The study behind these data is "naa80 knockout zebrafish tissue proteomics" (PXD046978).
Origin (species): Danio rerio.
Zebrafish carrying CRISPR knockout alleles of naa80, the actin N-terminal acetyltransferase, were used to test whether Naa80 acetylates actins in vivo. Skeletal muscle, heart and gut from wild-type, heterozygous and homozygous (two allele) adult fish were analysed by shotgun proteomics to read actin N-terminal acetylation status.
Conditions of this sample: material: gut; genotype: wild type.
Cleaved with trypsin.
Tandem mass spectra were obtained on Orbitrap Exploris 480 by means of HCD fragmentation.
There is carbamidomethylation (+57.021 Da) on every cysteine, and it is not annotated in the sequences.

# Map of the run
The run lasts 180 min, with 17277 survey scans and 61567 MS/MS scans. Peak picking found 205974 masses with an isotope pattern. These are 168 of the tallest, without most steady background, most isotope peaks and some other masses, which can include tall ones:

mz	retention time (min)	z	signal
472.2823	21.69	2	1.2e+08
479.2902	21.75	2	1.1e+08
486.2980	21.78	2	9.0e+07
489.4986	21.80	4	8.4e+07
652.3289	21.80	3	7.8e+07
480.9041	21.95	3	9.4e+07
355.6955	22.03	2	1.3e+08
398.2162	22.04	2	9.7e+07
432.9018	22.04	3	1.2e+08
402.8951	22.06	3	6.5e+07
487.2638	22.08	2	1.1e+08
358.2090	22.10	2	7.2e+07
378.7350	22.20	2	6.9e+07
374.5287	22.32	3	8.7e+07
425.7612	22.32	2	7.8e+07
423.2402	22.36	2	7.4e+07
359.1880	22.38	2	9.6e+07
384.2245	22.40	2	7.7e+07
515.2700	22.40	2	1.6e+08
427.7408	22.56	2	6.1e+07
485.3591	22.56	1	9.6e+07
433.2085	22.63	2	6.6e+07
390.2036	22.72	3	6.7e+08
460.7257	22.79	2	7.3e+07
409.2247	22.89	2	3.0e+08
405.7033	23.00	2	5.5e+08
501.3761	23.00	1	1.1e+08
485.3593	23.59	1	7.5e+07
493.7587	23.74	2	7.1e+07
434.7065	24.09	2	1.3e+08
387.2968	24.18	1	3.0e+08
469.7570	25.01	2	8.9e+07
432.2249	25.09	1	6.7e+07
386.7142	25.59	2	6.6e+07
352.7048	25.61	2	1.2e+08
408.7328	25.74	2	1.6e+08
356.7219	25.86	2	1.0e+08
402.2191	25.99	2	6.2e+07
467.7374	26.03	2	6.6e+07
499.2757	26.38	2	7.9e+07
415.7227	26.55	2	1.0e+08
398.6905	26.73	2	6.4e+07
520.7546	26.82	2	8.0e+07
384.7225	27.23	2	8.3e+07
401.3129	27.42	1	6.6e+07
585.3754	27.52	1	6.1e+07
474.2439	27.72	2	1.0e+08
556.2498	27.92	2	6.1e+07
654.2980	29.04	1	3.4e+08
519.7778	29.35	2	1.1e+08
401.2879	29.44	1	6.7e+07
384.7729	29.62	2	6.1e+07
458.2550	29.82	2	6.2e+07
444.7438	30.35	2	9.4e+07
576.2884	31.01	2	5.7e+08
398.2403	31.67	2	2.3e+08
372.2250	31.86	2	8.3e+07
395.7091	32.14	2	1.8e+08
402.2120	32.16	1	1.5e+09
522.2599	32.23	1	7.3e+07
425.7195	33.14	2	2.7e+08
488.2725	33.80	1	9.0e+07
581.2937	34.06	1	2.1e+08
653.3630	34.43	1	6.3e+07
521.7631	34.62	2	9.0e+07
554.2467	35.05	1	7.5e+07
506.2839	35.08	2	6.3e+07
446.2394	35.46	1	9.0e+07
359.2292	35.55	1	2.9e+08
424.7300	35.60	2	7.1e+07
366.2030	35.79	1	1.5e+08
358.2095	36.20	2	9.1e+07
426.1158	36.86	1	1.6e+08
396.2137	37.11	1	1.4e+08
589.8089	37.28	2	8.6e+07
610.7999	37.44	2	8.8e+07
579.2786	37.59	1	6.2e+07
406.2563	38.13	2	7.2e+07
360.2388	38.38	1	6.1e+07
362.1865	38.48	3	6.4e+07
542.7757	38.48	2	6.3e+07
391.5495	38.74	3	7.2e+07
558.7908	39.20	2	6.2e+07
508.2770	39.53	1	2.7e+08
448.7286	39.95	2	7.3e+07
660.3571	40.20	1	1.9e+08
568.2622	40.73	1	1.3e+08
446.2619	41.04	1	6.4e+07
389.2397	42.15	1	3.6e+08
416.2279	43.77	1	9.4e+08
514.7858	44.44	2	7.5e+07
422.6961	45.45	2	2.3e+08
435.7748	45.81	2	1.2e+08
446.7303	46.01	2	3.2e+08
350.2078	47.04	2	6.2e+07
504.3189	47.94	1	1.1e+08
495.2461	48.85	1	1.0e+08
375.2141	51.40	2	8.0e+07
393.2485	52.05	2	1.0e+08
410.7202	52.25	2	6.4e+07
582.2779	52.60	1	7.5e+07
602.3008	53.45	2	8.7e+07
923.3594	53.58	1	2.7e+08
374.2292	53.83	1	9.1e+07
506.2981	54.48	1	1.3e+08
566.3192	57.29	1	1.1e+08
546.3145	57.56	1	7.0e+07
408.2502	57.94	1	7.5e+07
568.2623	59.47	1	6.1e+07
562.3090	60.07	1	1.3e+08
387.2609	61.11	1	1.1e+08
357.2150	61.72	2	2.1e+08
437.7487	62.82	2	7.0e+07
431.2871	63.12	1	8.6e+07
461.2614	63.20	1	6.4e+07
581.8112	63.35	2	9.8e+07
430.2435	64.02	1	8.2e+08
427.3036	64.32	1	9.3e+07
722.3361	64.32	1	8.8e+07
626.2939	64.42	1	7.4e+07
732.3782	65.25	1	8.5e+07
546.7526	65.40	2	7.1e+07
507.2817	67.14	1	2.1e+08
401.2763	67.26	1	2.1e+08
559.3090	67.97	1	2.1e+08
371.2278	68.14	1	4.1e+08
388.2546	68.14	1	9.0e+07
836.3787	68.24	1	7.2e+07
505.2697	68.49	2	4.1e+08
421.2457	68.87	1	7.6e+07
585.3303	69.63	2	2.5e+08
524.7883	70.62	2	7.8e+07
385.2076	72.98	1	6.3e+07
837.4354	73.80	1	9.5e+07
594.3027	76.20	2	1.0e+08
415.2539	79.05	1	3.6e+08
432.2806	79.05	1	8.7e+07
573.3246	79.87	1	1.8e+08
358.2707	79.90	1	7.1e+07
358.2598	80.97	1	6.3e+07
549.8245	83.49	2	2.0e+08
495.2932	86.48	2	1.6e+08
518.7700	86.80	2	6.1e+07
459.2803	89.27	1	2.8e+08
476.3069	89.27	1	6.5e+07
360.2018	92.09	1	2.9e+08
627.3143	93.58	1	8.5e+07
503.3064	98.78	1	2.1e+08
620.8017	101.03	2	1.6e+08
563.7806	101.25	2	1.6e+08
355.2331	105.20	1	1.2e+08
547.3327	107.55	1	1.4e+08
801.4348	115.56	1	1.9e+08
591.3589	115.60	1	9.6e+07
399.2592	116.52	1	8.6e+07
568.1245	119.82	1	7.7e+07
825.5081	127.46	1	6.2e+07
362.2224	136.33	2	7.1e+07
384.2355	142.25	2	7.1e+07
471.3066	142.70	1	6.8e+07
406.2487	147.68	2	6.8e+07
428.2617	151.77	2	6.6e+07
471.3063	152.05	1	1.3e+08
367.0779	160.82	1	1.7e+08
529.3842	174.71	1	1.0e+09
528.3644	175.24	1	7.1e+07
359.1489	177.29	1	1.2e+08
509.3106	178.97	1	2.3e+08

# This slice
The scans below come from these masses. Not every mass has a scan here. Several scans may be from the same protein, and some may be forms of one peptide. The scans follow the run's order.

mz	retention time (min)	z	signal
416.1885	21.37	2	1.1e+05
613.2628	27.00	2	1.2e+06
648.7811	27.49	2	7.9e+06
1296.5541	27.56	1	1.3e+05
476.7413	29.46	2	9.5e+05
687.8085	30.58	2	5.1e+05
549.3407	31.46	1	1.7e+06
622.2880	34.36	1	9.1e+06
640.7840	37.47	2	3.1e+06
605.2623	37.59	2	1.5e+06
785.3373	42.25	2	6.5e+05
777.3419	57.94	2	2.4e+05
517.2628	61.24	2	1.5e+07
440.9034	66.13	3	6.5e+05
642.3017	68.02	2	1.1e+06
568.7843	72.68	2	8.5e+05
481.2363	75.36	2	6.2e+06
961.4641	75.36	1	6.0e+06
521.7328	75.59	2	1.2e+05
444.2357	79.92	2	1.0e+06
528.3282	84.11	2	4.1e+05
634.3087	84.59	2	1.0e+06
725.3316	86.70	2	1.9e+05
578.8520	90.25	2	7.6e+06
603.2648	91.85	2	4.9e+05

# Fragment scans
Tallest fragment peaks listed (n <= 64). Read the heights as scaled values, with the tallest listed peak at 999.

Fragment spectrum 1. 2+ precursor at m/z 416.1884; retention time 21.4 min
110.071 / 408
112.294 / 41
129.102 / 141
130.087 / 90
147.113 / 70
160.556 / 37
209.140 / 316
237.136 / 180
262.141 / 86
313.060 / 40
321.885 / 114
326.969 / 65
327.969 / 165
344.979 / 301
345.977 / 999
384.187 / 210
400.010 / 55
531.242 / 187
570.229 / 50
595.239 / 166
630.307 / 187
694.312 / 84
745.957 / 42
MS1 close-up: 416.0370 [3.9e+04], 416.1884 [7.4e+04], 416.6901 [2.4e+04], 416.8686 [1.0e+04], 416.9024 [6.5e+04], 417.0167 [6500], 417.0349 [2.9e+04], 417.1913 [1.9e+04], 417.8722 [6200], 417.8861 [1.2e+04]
First choice: HVGM(ox)EDK, probability 98%
Fragment annotation:
- 110.071: imm(H)
- 129.102: y1-H2O
- 130.087: y1-NH3
- 147.113: y1
- 209.140: a2
- 237.136: b2
- 262.141: y2
- 384.187: p-CH4SO²⁺
- 531.242: y5-CH4SO
- 570.229: b5
- 595.239: y5
- 630.307: y6-CH4SO
- 694.312: y6

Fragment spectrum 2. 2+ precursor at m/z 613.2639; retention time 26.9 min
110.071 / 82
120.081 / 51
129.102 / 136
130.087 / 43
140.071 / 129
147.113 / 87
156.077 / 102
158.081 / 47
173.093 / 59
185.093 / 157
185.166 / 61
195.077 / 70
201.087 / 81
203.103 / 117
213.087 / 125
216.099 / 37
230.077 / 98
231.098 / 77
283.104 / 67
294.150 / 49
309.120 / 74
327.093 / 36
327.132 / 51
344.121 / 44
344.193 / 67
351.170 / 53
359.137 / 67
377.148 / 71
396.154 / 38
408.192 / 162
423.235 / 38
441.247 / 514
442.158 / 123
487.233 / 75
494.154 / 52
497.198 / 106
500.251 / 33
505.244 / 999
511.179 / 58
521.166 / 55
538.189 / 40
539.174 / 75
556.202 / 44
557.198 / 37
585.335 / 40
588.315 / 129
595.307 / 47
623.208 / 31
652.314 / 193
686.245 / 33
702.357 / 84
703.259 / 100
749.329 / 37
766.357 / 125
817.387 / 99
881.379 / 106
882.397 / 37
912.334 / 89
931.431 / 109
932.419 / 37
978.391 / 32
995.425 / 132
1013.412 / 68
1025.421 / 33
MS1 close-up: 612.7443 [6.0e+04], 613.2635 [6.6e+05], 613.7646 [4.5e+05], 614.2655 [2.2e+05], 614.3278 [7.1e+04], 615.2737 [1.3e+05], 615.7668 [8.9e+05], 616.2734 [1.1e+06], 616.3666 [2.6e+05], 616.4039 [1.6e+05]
First choice: ETNDNFPGGM(ox)K, probability 99%
Fragment annotation:
- 120.081: imm(F)
- 129.102: y1-H2O
- 130.087: y1-NH3
- 147.113: y1
- 203.103: a2
- 213.087: b2-H2O
- 216.099: int TN
- 230.077: int ND
- 231.098: b2
- 294.150: y2
- 327.132: b3-H2O
- 344.121: int NDN
- 344.193: y4-CH4SO
- 351.170: y3
- 359.137: int PGGM(ox)
- 377.148: int DNF
- 408.192: y4
- 441.247: y5-CH4SO
- 442.158: b4-H2O
- 505.244: y5
- 556.202: b5-H2O
- 588.315: y6-CH4SO
- 652.314: y6
- 702.357: y7-CH4SO
- 749.329: y7-NH3
- 766.357: y7
- 817.387: y8-CH4SO
- 881.379: y8
- 931.431: y9-CH4SO
- 995.425: y9

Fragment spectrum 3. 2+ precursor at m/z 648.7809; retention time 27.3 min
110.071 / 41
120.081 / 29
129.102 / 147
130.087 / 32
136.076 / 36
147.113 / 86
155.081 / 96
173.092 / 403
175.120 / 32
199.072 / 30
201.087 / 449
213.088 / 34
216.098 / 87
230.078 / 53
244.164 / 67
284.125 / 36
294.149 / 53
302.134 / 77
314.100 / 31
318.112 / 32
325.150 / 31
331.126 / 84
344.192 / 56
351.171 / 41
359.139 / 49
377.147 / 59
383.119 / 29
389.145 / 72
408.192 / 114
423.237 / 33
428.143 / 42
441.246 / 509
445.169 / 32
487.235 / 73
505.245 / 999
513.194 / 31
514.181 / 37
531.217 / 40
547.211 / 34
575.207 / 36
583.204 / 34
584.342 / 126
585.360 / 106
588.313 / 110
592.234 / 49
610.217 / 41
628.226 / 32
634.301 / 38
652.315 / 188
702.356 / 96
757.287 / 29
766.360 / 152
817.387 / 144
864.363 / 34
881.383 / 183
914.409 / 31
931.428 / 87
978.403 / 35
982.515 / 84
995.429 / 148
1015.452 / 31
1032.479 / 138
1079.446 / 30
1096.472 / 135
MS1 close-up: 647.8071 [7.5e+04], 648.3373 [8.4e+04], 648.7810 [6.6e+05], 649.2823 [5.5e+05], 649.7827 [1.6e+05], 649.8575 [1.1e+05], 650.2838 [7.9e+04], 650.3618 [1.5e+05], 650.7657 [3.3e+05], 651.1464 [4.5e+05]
Against scan 2, the neutral mass is about 71.03 Da heavier. The peaks in common include that scan's y2, y3, y4, y5, y6, y7, y8 and y9. Shifted by that mass: that scan's b2 to 302.134 (b3 here).
First choice: AETNDNFPGGM(ox)K, probability 99%
Fragment annotation:
- 120.081: imm(F)
- 129.102: y1-H2O
- 130.087: y1-NH3
- 147.113: y1
- 155.081: int PG
- 173.092: a2
- 201.087: b2
- 216.098: int TN
- 230.078: int ND
- 284.125: b3-H2O
- 294.149: y2
- 302.134: b3
- 331.126: int TND
- 344.192: y4-CH4SO
- 351.171: y3
- 359.139: int PGGM(ox)
- 377.147: int DNF
- 408.192: y4
- 441.246: y5-CH4SO
- 445.169: int TNDN
- 505.245: y5
- 513.194: b5-H2O
- 514.181: b5-NH3
- 588.313: y6-CH4SO
- 628.226: b6-NH3
- 652.315: y6
- 702.356: y7-CH4SO
- 766.360: y7
- 817.387: y8-CH4SO
- 864.363: y8-NH3
- 881.383: y8
- 931.428: y9-CH4SO
- 978.403: y9-NH3
- 995.429: y9
- 1032.479: y10-CH4SO
- 1079.446: y10-NH3
- 1096.472: y10

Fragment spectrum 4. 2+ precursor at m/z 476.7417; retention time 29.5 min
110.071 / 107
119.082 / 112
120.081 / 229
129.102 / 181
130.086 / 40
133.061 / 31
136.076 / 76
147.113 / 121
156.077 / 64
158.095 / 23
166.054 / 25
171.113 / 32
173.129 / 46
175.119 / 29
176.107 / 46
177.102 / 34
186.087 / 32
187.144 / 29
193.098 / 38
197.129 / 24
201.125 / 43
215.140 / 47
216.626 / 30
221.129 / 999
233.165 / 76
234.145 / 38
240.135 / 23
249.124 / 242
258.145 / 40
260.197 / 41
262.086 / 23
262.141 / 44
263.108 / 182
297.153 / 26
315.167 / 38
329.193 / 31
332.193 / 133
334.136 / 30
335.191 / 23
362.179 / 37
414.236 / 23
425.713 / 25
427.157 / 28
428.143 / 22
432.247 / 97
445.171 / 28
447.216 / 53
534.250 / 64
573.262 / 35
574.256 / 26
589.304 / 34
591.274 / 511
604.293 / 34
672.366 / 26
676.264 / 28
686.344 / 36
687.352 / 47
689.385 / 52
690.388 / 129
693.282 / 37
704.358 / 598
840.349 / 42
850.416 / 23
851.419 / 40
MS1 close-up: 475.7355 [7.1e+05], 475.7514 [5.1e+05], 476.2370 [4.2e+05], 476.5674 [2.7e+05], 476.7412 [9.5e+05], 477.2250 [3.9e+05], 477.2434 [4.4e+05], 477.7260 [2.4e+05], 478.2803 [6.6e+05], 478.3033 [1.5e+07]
First choice: TFIGSDGQK, probability 99%
Fragment annotation:
- 120.081: imm(F)
- 129.102: y1-H2O
- 130.086: y1-NH3
- 147.113: y1
- 171.113: int IG
- 186.087: int GQ
- 221.129: a2
- 249.124: b2
- 258.145: y2-NH3
- 315.167: y3-NH3
- 332.193: y3
- 447.216: y4
- 534.250: y5
- 573.262: y6-H2O
- 591.274: y6
- 686.344: y7-H2O
- 704.358: y7
- 851.419: y8

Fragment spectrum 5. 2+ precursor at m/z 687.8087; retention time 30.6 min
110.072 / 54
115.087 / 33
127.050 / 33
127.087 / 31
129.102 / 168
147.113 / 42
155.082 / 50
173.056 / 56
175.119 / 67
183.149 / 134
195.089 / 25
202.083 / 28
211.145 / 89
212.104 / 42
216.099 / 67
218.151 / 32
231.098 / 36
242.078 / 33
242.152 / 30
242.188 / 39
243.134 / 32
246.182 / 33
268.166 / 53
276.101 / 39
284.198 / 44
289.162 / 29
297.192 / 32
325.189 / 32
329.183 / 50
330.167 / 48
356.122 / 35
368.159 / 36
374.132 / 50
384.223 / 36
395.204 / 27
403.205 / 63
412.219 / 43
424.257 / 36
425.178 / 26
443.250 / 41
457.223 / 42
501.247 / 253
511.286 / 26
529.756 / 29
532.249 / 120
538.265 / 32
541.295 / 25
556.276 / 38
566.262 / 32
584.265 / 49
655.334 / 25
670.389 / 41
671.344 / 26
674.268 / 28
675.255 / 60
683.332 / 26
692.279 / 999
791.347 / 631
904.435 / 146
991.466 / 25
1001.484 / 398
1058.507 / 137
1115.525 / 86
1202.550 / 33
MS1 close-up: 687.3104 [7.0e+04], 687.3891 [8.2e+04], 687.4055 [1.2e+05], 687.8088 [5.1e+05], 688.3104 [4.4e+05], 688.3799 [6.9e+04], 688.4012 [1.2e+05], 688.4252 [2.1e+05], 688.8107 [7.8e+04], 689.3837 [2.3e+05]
First choice: GDSGGPLVCENNR, probability 99%
Fragment annotation:
- 127.087: int GP-CO
- 155.082: int GP
- 173.056: b2
- 175.119: y1
- 183.149: int PL-CO
- 202.083: int SGG
- 211.145: int PL
- 212.104: int GGP
- 242.078: b3-H2O
- 268.166: int GPL
- 289.162: y2
- 325.189: int GGPL
- 356.122: b5-H2O
- 374.132: b5
- 403.205: y3
- 501.247: y8²⁺
- 529.756: y9²⁺
- 532.249: y4
- 556.276: a7
- 566.262: b7-H2O
- 584.265: b7
- 674.268: y5-H2O
- 675.255: y5-NH3
- 683.332: b8
- 692.279: y5
- 791.347: y6
- 904.435: y7
- 1001.484: y8
- 1058.507: y9
- 1115.525: y10
- 1202.550: y11

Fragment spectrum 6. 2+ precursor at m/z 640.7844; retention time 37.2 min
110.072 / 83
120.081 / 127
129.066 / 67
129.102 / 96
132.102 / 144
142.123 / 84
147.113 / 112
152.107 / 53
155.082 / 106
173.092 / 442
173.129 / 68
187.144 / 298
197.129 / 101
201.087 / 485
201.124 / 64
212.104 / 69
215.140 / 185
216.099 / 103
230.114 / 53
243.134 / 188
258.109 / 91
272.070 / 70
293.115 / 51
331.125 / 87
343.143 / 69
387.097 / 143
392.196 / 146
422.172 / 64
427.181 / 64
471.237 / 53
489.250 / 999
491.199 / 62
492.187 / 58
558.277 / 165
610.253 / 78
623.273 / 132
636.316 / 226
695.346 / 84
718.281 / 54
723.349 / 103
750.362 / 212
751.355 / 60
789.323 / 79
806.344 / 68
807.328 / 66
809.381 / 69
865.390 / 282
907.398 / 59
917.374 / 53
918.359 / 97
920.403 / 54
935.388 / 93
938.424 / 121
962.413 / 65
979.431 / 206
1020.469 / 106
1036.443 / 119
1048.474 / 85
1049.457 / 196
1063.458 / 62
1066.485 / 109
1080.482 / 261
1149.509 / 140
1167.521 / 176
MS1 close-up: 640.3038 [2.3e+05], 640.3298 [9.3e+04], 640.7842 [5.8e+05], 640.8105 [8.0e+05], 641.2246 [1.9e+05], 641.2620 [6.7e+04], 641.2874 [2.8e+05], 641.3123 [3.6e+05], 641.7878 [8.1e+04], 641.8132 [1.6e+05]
Compared with scan 3, the neutral mass is about 15.99 Da lighter. Shared peaks include that scan's b2 and y1. Shifted by that mass: that scan's y4 to 392.196, y5 to 489.250, y6 to 636.316, y7 to 750.362, y8 to 865.390.
First choice: AETNDNFPGGMK, probability 99%
Fragment annotation:
- 120.081: imm(F)
- 129.102: y1-H2O
- 147.113: y1
- 155.082: int PG
- 173.092: a2
- 201.087: b2
- 212.104: int PGG
- 216.099: int TN
- 331.125: int TND
- 343.143: int PGGM
- 392.196: y4
- 489.250: y5
- 636.316: y6
- 750.362: y7
- 865.390: y8
- 962.413: y9-NH3
- 979.431: y9
- 1063.458: y10-NH3
- 1080.482: y10

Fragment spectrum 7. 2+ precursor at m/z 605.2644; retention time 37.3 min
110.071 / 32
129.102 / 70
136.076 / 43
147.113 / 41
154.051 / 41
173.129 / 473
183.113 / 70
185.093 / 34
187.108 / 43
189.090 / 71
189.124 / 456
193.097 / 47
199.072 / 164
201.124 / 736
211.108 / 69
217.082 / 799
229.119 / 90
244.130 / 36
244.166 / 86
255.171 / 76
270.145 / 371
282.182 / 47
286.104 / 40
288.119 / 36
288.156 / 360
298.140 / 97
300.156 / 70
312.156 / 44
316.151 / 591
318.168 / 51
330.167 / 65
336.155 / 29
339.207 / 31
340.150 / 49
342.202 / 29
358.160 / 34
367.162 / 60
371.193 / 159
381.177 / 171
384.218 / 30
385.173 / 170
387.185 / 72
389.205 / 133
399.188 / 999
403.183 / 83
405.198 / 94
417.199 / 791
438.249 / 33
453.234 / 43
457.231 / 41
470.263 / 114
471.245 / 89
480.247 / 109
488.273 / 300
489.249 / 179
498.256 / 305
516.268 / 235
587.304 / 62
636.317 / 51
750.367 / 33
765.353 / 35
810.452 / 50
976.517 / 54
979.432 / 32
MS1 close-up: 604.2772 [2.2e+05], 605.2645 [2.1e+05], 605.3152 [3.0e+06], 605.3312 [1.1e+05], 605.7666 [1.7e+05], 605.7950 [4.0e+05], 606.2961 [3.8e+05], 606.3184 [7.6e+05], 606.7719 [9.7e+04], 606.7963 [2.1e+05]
Compared with scan 2, this peptide measures about 16.00 Da lighter. The peaks in common include scan 2's y1. Moved by the same mass: scan 2's y5 to 489.249, y6 to 636.317, y7 to 750.367, y9 to 979.432.
First choice: ETNDNFPGGMK, probability 70%
Fragment annotation:
- 129.102: y1-H2O
- 147.113: y1
- 489.249: y5
- 636.317: y6
- 750.367: y7
- 979.432: y9

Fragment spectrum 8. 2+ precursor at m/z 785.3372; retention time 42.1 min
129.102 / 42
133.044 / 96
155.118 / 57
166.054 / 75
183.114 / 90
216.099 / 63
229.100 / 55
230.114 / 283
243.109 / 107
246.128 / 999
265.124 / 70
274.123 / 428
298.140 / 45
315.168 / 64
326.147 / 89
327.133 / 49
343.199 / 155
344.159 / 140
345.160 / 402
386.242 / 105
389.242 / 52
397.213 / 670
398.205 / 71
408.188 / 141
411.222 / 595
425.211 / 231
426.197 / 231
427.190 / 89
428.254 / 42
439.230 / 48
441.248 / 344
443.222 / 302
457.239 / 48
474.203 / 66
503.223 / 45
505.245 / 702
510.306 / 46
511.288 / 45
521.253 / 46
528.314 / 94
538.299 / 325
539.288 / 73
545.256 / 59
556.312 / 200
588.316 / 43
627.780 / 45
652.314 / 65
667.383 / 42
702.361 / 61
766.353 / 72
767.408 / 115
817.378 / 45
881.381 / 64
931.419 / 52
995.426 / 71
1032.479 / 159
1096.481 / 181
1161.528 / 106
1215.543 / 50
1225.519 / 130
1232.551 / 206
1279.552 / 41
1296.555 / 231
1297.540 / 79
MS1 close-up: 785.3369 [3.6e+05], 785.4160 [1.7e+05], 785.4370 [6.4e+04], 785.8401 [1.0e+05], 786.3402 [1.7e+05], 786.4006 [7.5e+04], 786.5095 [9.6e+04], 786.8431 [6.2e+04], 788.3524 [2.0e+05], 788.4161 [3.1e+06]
Compared with scan 3, the neutral mass is about 273.11 Da heavier. The peaks in common include scan 3's y4, y5, y6, y7, y8, y9 and y10. Moved by the same mass: that scan's b2 to 474.203 (b4 here).
First choice: CLAETNDNFPGGM(ox)K, probability 99%
Fragment annotation:
- 129.102: y1-H2O
- 133.044: a1
- 246.128: a2
- 274.123: b2
- 345.160: b3
- 408.188: y4
- 441.248: y5-CH4SO
- 474.203: b4
- 505.245: y5
- 588.316: y6-CH4SO
- 652.314: y6
- 702.361: y7-CH4SO
- 766.353: y7
- 881.381: y8
- 995.426: y9
- 1032.479: y10-CH4SO
- 1096.481: y10
- 1225.519: y11
- 1232.551: y12-CH4SO
- 1296.555: y12

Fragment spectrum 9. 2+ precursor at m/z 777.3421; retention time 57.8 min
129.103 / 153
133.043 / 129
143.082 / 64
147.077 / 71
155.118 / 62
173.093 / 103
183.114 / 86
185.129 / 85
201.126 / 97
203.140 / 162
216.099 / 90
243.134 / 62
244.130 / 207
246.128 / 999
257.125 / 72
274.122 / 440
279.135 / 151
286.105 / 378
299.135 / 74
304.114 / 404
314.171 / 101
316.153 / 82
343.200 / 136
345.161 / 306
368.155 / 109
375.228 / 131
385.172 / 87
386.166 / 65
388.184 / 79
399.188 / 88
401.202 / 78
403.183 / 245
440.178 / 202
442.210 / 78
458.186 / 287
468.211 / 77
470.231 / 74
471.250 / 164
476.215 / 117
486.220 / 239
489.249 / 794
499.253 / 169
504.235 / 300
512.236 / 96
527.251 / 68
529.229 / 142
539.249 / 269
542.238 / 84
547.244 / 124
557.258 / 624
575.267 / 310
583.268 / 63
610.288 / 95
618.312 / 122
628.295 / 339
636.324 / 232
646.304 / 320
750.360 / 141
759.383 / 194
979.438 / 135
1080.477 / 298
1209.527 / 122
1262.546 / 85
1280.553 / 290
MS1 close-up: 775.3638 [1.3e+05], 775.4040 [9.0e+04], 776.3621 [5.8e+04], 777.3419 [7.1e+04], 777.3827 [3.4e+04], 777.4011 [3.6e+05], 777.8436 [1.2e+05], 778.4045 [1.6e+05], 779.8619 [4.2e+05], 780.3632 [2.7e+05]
Relative to scan 8, the neutral mass is about 15.99 Da lighter. Recurring here: that scan's b2 and b3. Shifted by that mass: scan 8's y5 to 489.249, y6 to 636.324, y7 to 750.360, y9 to 979.438, y10 to 1080.477.
First choice: CLAETNDNFPGGMK, probability 99%
Fragment annotation:
- 129.103: y1-H2O
- 133.043: a1
- 246.128: a2
- 274.122: b2
- 314.171: int LAE
- 345.161: b3
- 489.249: y5
- 636.324: y6
- 750.360: y7
- 979.438: y9
- 1080.477: y10
- 1209.527: y11
- 1262.546: y12-H2O
- 1280.553: y12

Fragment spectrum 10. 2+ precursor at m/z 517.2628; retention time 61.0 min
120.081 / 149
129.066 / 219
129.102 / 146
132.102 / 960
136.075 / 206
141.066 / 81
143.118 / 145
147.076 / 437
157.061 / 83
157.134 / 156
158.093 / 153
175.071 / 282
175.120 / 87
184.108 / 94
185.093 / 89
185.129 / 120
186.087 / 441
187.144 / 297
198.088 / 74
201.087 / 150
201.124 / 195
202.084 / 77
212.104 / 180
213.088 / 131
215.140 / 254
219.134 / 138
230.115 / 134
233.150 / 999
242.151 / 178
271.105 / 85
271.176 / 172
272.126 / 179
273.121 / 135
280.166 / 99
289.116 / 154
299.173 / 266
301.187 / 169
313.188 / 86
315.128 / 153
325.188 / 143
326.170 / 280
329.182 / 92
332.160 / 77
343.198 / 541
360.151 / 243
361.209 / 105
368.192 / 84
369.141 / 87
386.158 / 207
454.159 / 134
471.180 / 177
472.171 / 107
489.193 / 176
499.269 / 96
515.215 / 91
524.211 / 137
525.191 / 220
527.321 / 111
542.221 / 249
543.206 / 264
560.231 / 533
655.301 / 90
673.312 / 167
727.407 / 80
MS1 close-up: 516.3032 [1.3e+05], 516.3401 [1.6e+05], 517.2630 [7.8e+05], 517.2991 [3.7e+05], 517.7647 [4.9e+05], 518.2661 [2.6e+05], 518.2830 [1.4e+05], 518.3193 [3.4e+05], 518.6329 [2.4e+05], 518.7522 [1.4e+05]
First choice: SSNAEAIQTI, probability 99%
Fragment annotation:
- 132.102: y1
- 147.076: a2
- 157.061: b2-H2O
- 157.134: int AI-CO
- 158.093: int NA-CO
- 175.071: b2
- 185.129: int AI
- 186.087: int NA
- 201.087: int AE
- 202.084: int SN
- 212.104: int QT-H2O
- 215.140: y2-H2O
- 230.115: int QT
- 233.150: y2
- 242.151: int IQ
- 271.105: b3-H2O
- 272.126: int AEA
- 273.121: int SNA
- 289.116: b3
- 313.188: int AIQ
- 315.128: int NAE
- 343.198: y3-H2O
- 360.151: b4
- 361.209: y3
- 471.180: b5-H2O
- 472.171: b5-NH3
- 489.193: b5
- 527.321: y5-H2O
- 542.221: b6-H2O
- 543.206: b6-NH3
- 560.231: b6
- 655.301: b7-H2O
- 673.312: b7

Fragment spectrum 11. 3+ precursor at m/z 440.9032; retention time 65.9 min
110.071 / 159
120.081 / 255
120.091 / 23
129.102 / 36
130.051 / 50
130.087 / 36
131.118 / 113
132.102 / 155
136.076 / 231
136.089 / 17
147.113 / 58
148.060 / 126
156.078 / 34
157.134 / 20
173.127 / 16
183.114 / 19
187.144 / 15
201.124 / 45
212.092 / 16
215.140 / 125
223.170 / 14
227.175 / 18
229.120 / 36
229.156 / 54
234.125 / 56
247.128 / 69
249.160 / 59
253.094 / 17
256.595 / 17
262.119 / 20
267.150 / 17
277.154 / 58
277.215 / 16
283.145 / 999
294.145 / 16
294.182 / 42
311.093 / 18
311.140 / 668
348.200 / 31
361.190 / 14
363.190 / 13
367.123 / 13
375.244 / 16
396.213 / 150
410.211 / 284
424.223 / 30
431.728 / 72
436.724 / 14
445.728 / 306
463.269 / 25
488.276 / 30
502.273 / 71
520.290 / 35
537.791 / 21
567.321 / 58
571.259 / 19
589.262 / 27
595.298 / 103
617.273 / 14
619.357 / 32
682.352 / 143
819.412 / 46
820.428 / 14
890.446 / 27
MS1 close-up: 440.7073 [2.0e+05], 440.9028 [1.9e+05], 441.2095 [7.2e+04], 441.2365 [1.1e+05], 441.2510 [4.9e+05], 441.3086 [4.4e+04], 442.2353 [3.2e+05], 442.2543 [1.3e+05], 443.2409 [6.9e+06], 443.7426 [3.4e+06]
First choice: VRVPDDHAIADL, probability 99%
Fragment annotation:
- 110.071: imm(H)
- 120.081: b2-NH3²⁺
- 132.102: y1
- 229.120: y2-H2O
- 247.128: y2
- 410.211: b7²⁺
- 436.724: b8-H2O²⁺
- 445.728: b8²⁺
- 502.273: b9²⁺
- 537.791: b10²⁺
- 567.321: b5
- 595.298: b11²⁺
- 682.352: b6
- 819.412: b7
- 890.446: b8

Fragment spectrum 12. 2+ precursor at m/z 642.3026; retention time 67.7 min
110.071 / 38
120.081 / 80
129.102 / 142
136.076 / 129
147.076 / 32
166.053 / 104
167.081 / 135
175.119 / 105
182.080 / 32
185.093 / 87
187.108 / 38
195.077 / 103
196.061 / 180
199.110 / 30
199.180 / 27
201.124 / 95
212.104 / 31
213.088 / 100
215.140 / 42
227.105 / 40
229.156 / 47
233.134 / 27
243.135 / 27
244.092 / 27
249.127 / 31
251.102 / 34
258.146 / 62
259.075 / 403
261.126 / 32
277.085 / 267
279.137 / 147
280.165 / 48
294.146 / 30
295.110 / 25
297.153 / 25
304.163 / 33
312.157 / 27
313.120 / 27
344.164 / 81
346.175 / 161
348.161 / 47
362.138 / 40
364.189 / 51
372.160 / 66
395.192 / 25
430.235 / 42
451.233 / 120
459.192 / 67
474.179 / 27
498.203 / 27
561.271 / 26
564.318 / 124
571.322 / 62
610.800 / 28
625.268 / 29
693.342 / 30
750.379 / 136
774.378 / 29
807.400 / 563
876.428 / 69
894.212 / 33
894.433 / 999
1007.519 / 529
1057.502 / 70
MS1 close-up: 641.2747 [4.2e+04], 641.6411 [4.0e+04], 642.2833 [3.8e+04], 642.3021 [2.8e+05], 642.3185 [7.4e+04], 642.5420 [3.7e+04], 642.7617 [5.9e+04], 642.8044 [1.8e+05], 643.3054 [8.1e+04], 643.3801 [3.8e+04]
First choice: EM(ox)ISGGELFER, probability 99%
Fragment annotation:
- 120.081: imm(F)
- 175.119: y1
- 201.124: int IS
- 213.088: b2-CH4SO
- 215.140: int EL-CO
- 233.134: int M(ox)I-CO
- 243.135: int EL
- 244.092: int GGE
- 258.146: int ISG
- 259.075: b2-H2O
- 261.126: int M(ox)I
- 277.085: b2
- 304.163: y2
- 348.161: int M(ox)IS
- 372.160: b3-H2O
- 451.233: y3
- 459.192: b4-H2O
- 564.318: y4
- 750.379: y6
- 807.400: y7
- 876.428: y8-H2O
- 894.433: y8
- 1007.519: y9

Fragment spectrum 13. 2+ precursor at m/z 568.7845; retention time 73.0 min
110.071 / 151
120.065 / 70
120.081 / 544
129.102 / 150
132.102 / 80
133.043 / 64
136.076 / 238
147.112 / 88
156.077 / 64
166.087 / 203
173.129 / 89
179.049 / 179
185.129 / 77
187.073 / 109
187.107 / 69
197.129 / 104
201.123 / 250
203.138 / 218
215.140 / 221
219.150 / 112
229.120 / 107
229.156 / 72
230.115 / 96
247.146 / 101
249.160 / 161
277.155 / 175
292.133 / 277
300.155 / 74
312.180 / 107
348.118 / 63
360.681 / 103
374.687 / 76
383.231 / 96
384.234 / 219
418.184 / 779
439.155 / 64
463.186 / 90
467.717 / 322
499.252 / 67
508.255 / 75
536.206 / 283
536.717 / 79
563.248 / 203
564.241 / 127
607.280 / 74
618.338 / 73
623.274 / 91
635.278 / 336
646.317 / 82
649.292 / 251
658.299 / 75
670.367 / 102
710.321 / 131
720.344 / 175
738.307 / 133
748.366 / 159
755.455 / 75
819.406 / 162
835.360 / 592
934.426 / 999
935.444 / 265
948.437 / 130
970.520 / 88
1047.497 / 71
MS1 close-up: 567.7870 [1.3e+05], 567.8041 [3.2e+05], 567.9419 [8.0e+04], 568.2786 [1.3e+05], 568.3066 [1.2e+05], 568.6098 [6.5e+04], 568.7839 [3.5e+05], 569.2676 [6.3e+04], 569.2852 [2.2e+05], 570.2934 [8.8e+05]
First choice: VPDDHAIADLA, probability 99%
Fragment annotation:
- 110.071: imm(H)
- 185.129: y2-H2O
- 197.129: b2
- 203.138: y2
- 300.155: y3-H2O
- 374.687: b7²⁺
- 439.155: int DDHA
- 467.717: b9²⁺
- 564.241: b5
- 607.280: a6
- 635.278: b6
- 649.292: int PDDHAI
- 748.366: b7
- 819.406: b8
- 934.426: b9
- 1047.497: b10

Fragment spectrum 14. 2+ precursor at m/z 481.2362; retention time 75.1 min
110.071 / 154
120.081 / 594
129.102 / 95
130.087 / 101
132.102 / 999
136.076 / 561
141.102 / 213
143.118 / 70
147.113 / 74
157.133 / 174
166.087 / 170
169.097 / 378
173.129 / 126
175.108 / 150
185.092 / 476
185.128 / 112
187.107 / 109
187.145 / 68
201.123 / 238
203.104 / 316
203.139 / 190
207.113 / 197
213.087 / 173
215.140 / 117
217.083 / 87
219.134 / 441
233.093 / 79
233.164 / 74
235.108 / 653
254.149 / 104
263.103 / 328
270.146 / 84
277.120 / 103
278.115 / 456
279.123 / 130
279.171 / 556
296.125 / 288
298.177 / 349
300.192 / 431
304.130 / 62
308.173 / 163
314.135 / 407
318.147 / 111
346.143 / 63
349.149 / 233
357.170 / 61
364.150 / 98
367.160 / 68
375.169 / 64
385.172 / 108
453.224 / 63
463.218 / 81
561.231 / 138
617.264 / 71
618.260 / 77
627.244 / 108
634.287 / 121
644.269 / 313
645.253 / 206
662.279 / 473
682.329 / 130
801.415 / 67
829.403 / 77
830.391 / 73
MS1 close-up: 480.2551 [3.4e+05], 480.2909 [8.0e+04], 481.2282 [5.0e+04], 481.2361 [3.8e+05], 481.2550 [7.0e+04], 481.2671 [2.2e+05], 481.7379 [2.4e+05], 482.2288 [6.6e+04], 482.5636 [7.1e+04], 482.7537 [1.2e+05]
First choice: YNAPDTPAL, probability 99%
Fragment annotation:
- 132.102: y1
- 136.076: imm(Y)
- 185.128: y2-H2O
- 203.139: y2
- 270.146: int TPA
- 278.115: b2
- 296.125: int PDT-H2O
- 300.192: y3
- 314.135: int PDT
- 349.149: b3
- 385.172: int APDT
- 561.231: b5
- 634.287: a6
- 644.269: b6-H2O
- 645.253: b6-NH3
- 662.279: b6

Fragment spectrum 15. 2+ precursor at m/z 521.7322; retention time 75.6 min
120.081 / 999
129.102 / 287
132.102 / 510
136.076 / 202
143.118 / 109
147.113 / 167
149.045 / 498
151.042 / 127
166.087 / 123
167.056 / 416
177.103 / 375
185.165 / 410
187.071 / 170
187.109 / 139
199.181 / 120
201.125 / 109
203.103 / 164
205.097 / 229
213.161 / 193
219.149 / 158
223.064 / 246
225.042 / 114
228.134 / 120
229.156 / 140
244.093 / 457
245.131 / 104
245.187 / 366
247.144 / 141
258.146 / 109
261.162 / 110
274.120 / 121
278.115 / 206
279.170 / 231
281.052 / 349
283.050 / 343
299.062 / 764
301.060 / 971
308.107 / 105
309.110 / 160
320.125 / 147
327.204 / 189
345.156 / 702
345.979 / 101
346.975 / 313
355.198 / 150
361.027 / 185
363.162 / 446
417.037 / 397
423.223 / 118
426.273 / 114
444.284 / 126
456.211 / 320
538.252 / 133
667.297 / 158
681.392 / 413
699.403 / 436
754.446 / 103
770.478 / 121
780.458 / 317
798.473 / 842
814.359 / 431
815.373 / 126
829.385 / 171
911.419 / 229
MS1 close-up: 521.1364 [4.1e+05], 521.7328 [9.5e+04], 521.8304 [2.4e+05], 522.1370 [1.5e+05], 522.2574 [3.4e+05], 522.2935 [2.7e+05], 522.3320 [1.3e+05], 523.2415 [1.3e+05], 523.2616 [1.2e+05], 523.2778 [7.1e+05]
First choice: MPFEDFEK, probability 95%
Fragment annotation:
- 120.081: imm(F)
- 129.102: y1-H2O
- 147.113: y1
- 258.146: y2-H2O
- 423.223: y3
- 456.211: y7²⁺
- 538.252: y4
- 667.297: y5
- 814.359: y6
- 911.419: y7

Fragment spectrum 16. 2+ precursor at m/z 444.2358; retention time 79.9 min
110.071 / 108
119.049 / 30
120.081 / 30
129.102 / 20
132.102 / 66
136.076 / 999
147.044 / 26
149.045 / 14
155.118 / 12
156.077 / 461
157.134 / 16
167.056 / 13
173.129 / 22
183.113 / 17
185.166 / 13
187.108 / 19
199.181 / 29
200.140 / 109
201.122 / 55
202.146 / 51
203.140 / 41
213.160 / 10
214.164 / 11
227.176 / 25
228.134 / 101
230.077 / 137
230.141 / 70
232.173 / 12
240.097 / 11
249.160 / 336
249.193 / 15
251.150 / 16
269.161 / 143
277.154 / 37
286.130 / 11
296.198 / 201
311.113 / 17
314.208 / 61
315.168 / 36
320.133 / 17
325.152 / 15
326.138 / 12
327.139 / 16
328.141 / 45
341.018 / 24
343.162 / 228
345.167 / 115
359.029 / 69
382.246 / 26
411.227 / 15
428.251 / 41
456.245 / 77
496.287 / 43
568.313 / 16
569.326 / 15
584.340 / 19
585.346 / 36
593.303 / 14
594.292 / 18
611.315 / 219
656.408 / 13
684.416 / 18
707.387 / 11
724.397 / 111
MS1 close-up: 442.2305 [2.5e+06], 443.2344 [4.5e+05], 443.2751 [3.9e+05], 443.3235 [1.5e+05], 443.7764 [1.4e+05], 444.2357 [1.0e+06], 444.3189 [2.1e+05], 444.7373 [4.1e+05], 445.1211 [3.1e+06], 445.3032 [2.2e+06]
First choice: YLDNLLH, probability 99%
Fragment annotation:
- 110.071: imm(H)
- 136.076: imm(Y)
- 156.077: y1
- 199.181: int LL-CO
- 200.140: int NL-CO
- 227.176: int LL
- 228.134: int NL
- 230.077: int DN
- 249.160: a2
- 251.150: y2-H2O
- 269.161: y2
- 277.154: b2
- 343.162: int LDN
- 382.246: y3
- 456.245: int LDNL
- 496.287: y4
- 593.303: y5-H2O
- 594.292: y5-NH3
- 611.315: y5
- 724.397: y6

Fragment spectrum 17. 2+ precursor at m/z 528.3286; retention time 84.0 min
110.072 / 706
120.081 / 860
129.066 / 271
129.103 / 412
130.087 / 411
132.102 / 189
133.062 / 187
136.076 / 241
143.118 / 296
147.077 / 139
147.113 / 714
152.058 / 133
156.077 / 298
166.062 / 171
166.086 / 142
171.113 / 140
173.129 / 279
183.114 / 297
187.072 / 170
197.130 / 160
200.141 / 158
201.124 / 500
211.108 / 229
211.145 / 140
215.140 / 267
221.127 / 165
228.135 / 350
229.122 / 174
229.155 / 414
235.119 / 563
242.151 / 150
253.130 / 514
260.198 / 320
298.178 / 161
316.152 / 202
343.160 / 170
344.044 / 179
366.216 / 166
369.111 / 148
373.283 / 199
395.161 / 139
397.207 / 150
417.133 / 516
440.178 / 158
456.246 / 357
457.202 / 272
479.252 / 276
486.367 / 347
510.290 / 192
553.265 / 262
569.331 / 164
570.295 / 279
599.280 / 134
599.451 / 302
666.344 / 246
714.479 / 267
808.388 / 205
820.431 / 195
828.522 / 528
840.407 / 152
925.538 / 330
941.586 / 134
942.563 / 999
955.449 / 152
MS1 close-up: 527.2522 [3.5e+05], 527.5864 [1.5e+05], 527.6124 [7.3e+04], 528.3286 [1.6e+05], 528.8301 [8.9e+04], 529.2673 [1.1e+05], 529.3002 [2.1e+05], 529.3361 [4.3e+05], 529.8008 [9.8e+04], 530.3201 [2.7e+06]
First choice: INNDILLIK, probability 99%
Fragment annotation:
- 129.103: y1-H2O
- 130.087: y1-NH3
- 147.113: y1
- 200.141: a2
- 211.108: b2-NH3
- 228.135: b2
- 260.198: y2
- 343.160: int NDI
- 373.283: y3
- 440.178: b4-NH3
- 456.246: int NDIL
- 457.202: b4
- 486.367: y4
- 553.265: b5-NH3
- 570.295: b5
- 599.451: y5
- 666.344: b6-NH3
- 714.479: y6
- 828.522: y7
- 925.538: y8-NH3
- 942.563: y8

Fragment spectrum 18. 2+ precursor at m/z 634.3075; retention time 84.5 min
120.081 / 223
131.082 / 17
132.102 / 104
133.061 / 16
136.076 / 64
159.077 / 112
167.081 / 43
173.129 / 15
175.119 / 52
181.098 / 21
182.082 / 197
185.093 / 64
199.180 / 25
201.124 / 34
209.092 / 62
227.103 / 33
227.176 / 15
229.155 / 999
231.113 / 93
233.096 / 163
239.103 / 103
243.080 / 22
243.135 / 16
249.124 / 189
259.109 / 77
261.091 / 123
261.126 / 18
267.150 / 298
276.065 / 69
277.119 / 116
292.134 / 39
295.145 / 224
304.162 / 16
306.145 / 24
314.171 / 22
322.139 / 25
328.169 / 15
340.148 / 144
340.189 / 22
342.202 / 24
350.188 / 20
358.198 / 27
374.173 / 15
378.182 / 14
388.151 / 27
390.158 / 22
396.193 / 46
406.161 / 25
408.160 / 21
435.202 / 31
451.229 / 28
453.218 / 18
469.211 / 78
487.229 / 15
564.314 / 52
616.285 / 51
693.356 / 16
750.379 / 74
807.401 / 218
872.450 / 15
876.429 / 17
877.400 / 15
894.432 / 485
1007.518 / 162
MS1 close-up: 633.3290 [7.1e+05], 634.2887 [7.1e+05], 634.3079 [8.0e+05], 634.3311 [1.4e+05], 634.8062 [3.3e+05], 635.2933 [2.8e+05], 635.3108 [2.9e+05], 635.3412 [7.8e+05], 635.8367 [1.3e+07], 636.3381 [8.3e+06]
Against scan 12, this peptide measures about 15.99 Da lighter. Shared peaks include that scan's y1, y2, y3, y4, y6, y7, y8 and y9. Shifted by that mass: scan 12's b2 to 261.091.
First choice: EMISGGELFER, probability 99%
Fragment annotation:
- 120.081: imm(F)
- 175.119: y1
- 233.096: a2
- 243.080: b2-H2O
- 261.091: b2
- 304.162: y2
- 374.173: b3
- 451.229: y3
- 564.314: y4
- 693.356: y5
- 750.379: y6
- 807.401: y7
- 876.429: y8-H2O
- 877.400: y8-NH3
- 894.432: y8
- 1007.518: y9

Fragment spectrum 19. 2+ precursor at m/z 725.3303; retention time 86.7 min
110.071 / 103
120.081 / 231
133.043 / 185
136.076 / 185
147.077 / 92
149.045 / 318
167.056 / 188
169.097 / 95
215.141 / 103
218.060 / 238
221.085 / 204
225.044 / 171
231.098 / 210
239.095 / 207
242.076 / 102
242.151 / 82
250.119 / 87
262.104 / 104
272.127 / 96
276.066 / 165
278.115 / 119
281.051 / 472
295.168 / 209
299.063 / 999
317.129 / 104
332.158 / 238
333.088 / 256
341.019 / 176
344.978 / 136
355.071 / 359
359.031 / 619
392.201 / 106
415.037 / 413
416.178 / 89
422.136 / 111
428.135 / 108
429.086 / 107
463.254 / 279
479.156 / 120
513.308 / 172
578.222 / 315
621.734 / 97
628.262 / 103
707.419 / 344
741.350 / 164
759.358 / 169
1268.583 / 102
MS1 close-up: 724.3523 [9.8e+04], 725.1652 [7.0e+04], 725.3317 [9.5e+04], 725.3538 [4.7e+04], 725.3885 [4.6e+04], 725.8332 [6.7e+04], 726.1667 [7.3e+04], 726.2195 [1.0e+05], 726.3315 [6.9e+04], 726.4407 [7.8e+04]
First choice: TETQADLIVGCDGA, probability 90%
Fragment annotation:
- 133.043: imm(C(cam))
- 147.077: y2
- 231.098: b2
- 262.104: y3
- 422.136: y4
- 479.156: y5
- 578.222: y6
- 628.262: b6-H2O
- 741.350: b7-H2O
- 759.358: b7

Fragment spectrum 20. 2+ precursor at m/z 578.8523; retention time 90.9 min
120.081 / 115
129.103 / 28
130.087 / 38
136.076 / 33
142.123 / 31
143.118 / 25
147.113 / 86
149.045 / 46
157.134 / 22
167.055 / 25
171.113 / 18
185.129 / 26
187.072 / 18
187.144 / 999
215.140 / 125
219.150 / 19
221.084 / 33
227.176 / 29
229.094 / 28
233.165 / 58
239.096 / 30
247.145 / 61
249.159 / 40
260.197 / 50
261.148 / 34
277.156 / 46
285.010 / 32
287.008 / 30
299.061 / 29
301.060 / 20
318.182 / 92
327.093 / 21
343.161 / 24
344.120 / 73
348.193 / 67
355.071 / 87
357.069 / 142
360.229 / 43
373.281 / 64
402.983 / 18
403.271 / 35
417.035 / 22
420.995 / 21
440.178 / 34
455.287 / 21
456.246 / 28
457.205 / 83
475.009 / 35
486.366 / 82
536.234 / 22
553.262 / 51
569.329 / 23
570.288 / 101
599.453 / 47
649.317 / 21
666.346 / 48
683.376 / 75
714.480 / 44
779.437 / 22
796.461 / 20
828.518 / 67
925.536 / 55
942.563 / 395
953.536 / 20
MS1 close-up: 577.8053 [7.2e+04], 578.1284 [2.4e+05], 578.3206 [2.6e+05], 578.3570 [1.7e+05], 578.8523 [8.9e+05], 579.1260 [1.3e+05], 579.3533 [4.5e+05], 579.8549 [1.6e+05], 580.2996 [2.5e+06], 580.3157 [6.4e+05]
Compared with scan 17, this peptide measures about 101.05 Da heavier. Recurring here: scan 17's y1, y2, y3, y4, y5, y6, y7 and y8.
First choice: TINNDILLIK, probability 99%
Fragment annotation:
- 129.103: y1-H2O
- 130.087: y1-NH3
- 147.113: y1
- 187.144: a2
- 215.140: b2
- 227.176: int IL
- 229.094: int NN
- 260.197: y2
- 343.161: int NDI
- 344.120: int NND
- 373.281: y3
- 455.287: int DILL
- 456.246: int NDIL
- 457.205: int INND
- 486.366: y4
- 599.453: y5
- 714.480: y6
- 828.518: y7
- 925.536: y8-NH3
- 942.563: y8

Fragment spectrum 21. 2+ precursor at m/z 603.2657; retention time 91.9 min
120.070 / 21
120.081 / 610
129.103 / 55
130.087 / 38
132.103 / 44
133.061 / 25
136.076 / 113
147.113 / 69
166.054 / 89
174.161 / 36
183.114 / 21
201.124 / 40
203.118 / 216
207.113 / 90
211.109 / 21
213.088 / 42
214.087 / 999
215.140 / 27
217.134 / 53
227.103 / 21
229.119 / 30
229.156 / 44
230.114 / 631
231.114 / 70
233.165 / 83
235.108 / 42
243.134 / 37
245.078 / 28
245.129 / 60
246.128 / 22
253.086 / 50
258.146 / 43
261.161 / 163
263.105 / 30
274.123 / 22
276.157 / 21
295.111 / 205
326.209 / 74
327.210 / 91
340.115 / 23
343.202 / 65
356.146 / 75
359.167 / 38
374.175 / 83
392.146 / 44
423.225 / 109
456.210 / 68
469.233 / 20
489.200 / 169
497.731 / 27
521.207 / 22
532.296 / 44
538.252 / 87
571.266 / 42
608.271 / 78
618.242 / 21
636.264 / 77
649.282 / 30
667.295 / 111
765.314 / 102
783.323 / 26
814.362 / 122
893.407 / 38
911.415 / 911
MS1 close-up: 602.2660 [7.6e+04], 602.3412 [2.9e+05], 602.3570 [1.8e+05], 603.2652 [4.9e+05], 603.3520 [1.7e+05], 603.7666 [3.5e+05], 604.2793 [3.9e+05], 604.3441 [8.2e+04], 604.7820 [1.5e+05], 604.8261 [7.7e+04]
Compared with scan 15, this peptide measures about 163.07 Da heavier. Recurring here: scan 15's y1, y3, y4, y5, y6, y7 and y7²⁺.
First choice: FM(ox)PFEDFEK, probability 99%
Fragment annotation:
- 120.081: imm(F)
- 129.103: y1-H2O
- 130.087: y1-NH3
- 147.113: y1
- 231.114: b2-CH4SO
- 258.146: y2-H2O
- 276.157: y2
- 295.111: b2
- 392.146: int FED
- 423.225: y3
- 456.210: y7²⁺
- 489.200: int PFED
- 521.207: int M(ox)PFE
- 538.252: y4
- 571.266: p-CH4SO²⁺
- 636.264: int PFEDF
- 649.282: y5-H2O
- 667.295: y5
- 765.314: int PFEDFE
- 814.362: y6
- 893.407: y7-H2O
- 911.415: y7

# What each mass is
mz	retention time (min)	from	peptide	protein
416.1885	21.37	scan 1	HVGM(ox)EDK	kmo
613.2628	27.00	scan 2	ETNDNFPGGM(ox)K	ctrb.1
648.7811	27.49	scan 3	AETNDNFPGGM(ox)K	ctrb.1
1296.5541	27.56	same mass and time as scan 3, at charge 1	AETNDNFPGGM(ox)K	ctrb.1
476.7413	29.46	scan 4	TFIGSDGQK	kmo
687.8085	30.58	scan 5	GDSGGPLVCENNR	ctrb.1
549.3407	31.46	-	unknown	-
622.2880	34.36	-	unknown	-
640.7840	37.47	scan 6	AETNDNFPGGMK	ctrb.1
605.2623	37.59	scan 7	ETNDNFPGGMK (uncertain)	ctrb.1, if the peptide is right
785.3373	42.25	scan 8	CLAETNDNFPGGM(ox)K	ctrb.1
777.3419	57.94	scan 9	CLAETNDNFPGGMK	ctrb.1
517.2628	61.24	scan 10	SSNAEAIQTI	ctrb.1
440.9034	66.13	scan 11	VRVPDDHAIADL	kmo
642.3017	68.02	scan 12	EM(ox)ISGGELFER	mylkb
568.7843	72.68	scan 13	VPDDHAIADLA	kmo
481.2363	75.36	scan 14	YNAPDTPAL	ctrb.1
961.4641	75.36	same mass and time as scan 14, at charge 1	YNAPDTPAL	ctrb.1
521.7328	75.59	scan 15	MPFEDFEK	kmo
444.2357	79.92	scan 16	YLDNLLH	kmo
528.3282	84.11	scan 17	INNDILLIK	ctrb.1
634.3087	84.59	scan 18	EMISGGELFER	mylkb
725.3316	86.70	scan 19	TETQADLIVGCDGA	kmo
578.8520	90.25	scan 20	TINNDILLIK	ctrb.1
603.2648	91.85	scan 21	FM(ox)PFEDFEK	kmo

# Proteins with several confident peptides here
- Scans 1, 4, 11, 13, 15, 16, 19 and 21: 8 peptides of Kynurenine 3-monooxygenase (kmo, Q1RLY6). These scans cover residues 76-82, 155-177, 246-254, 356-368 and 389-395 of its 474 residues.
- Scans 2, 3, 5, 6, 8, 9, 10, 14, 17 and 20: 8 peptides of chymotrypsin (ctrb.1, Q7SX97). These scans cover residues 92-101, 116-125, 140-153, 164-172 and 211-223 of its 263 residues. Scan 7 may belong here too.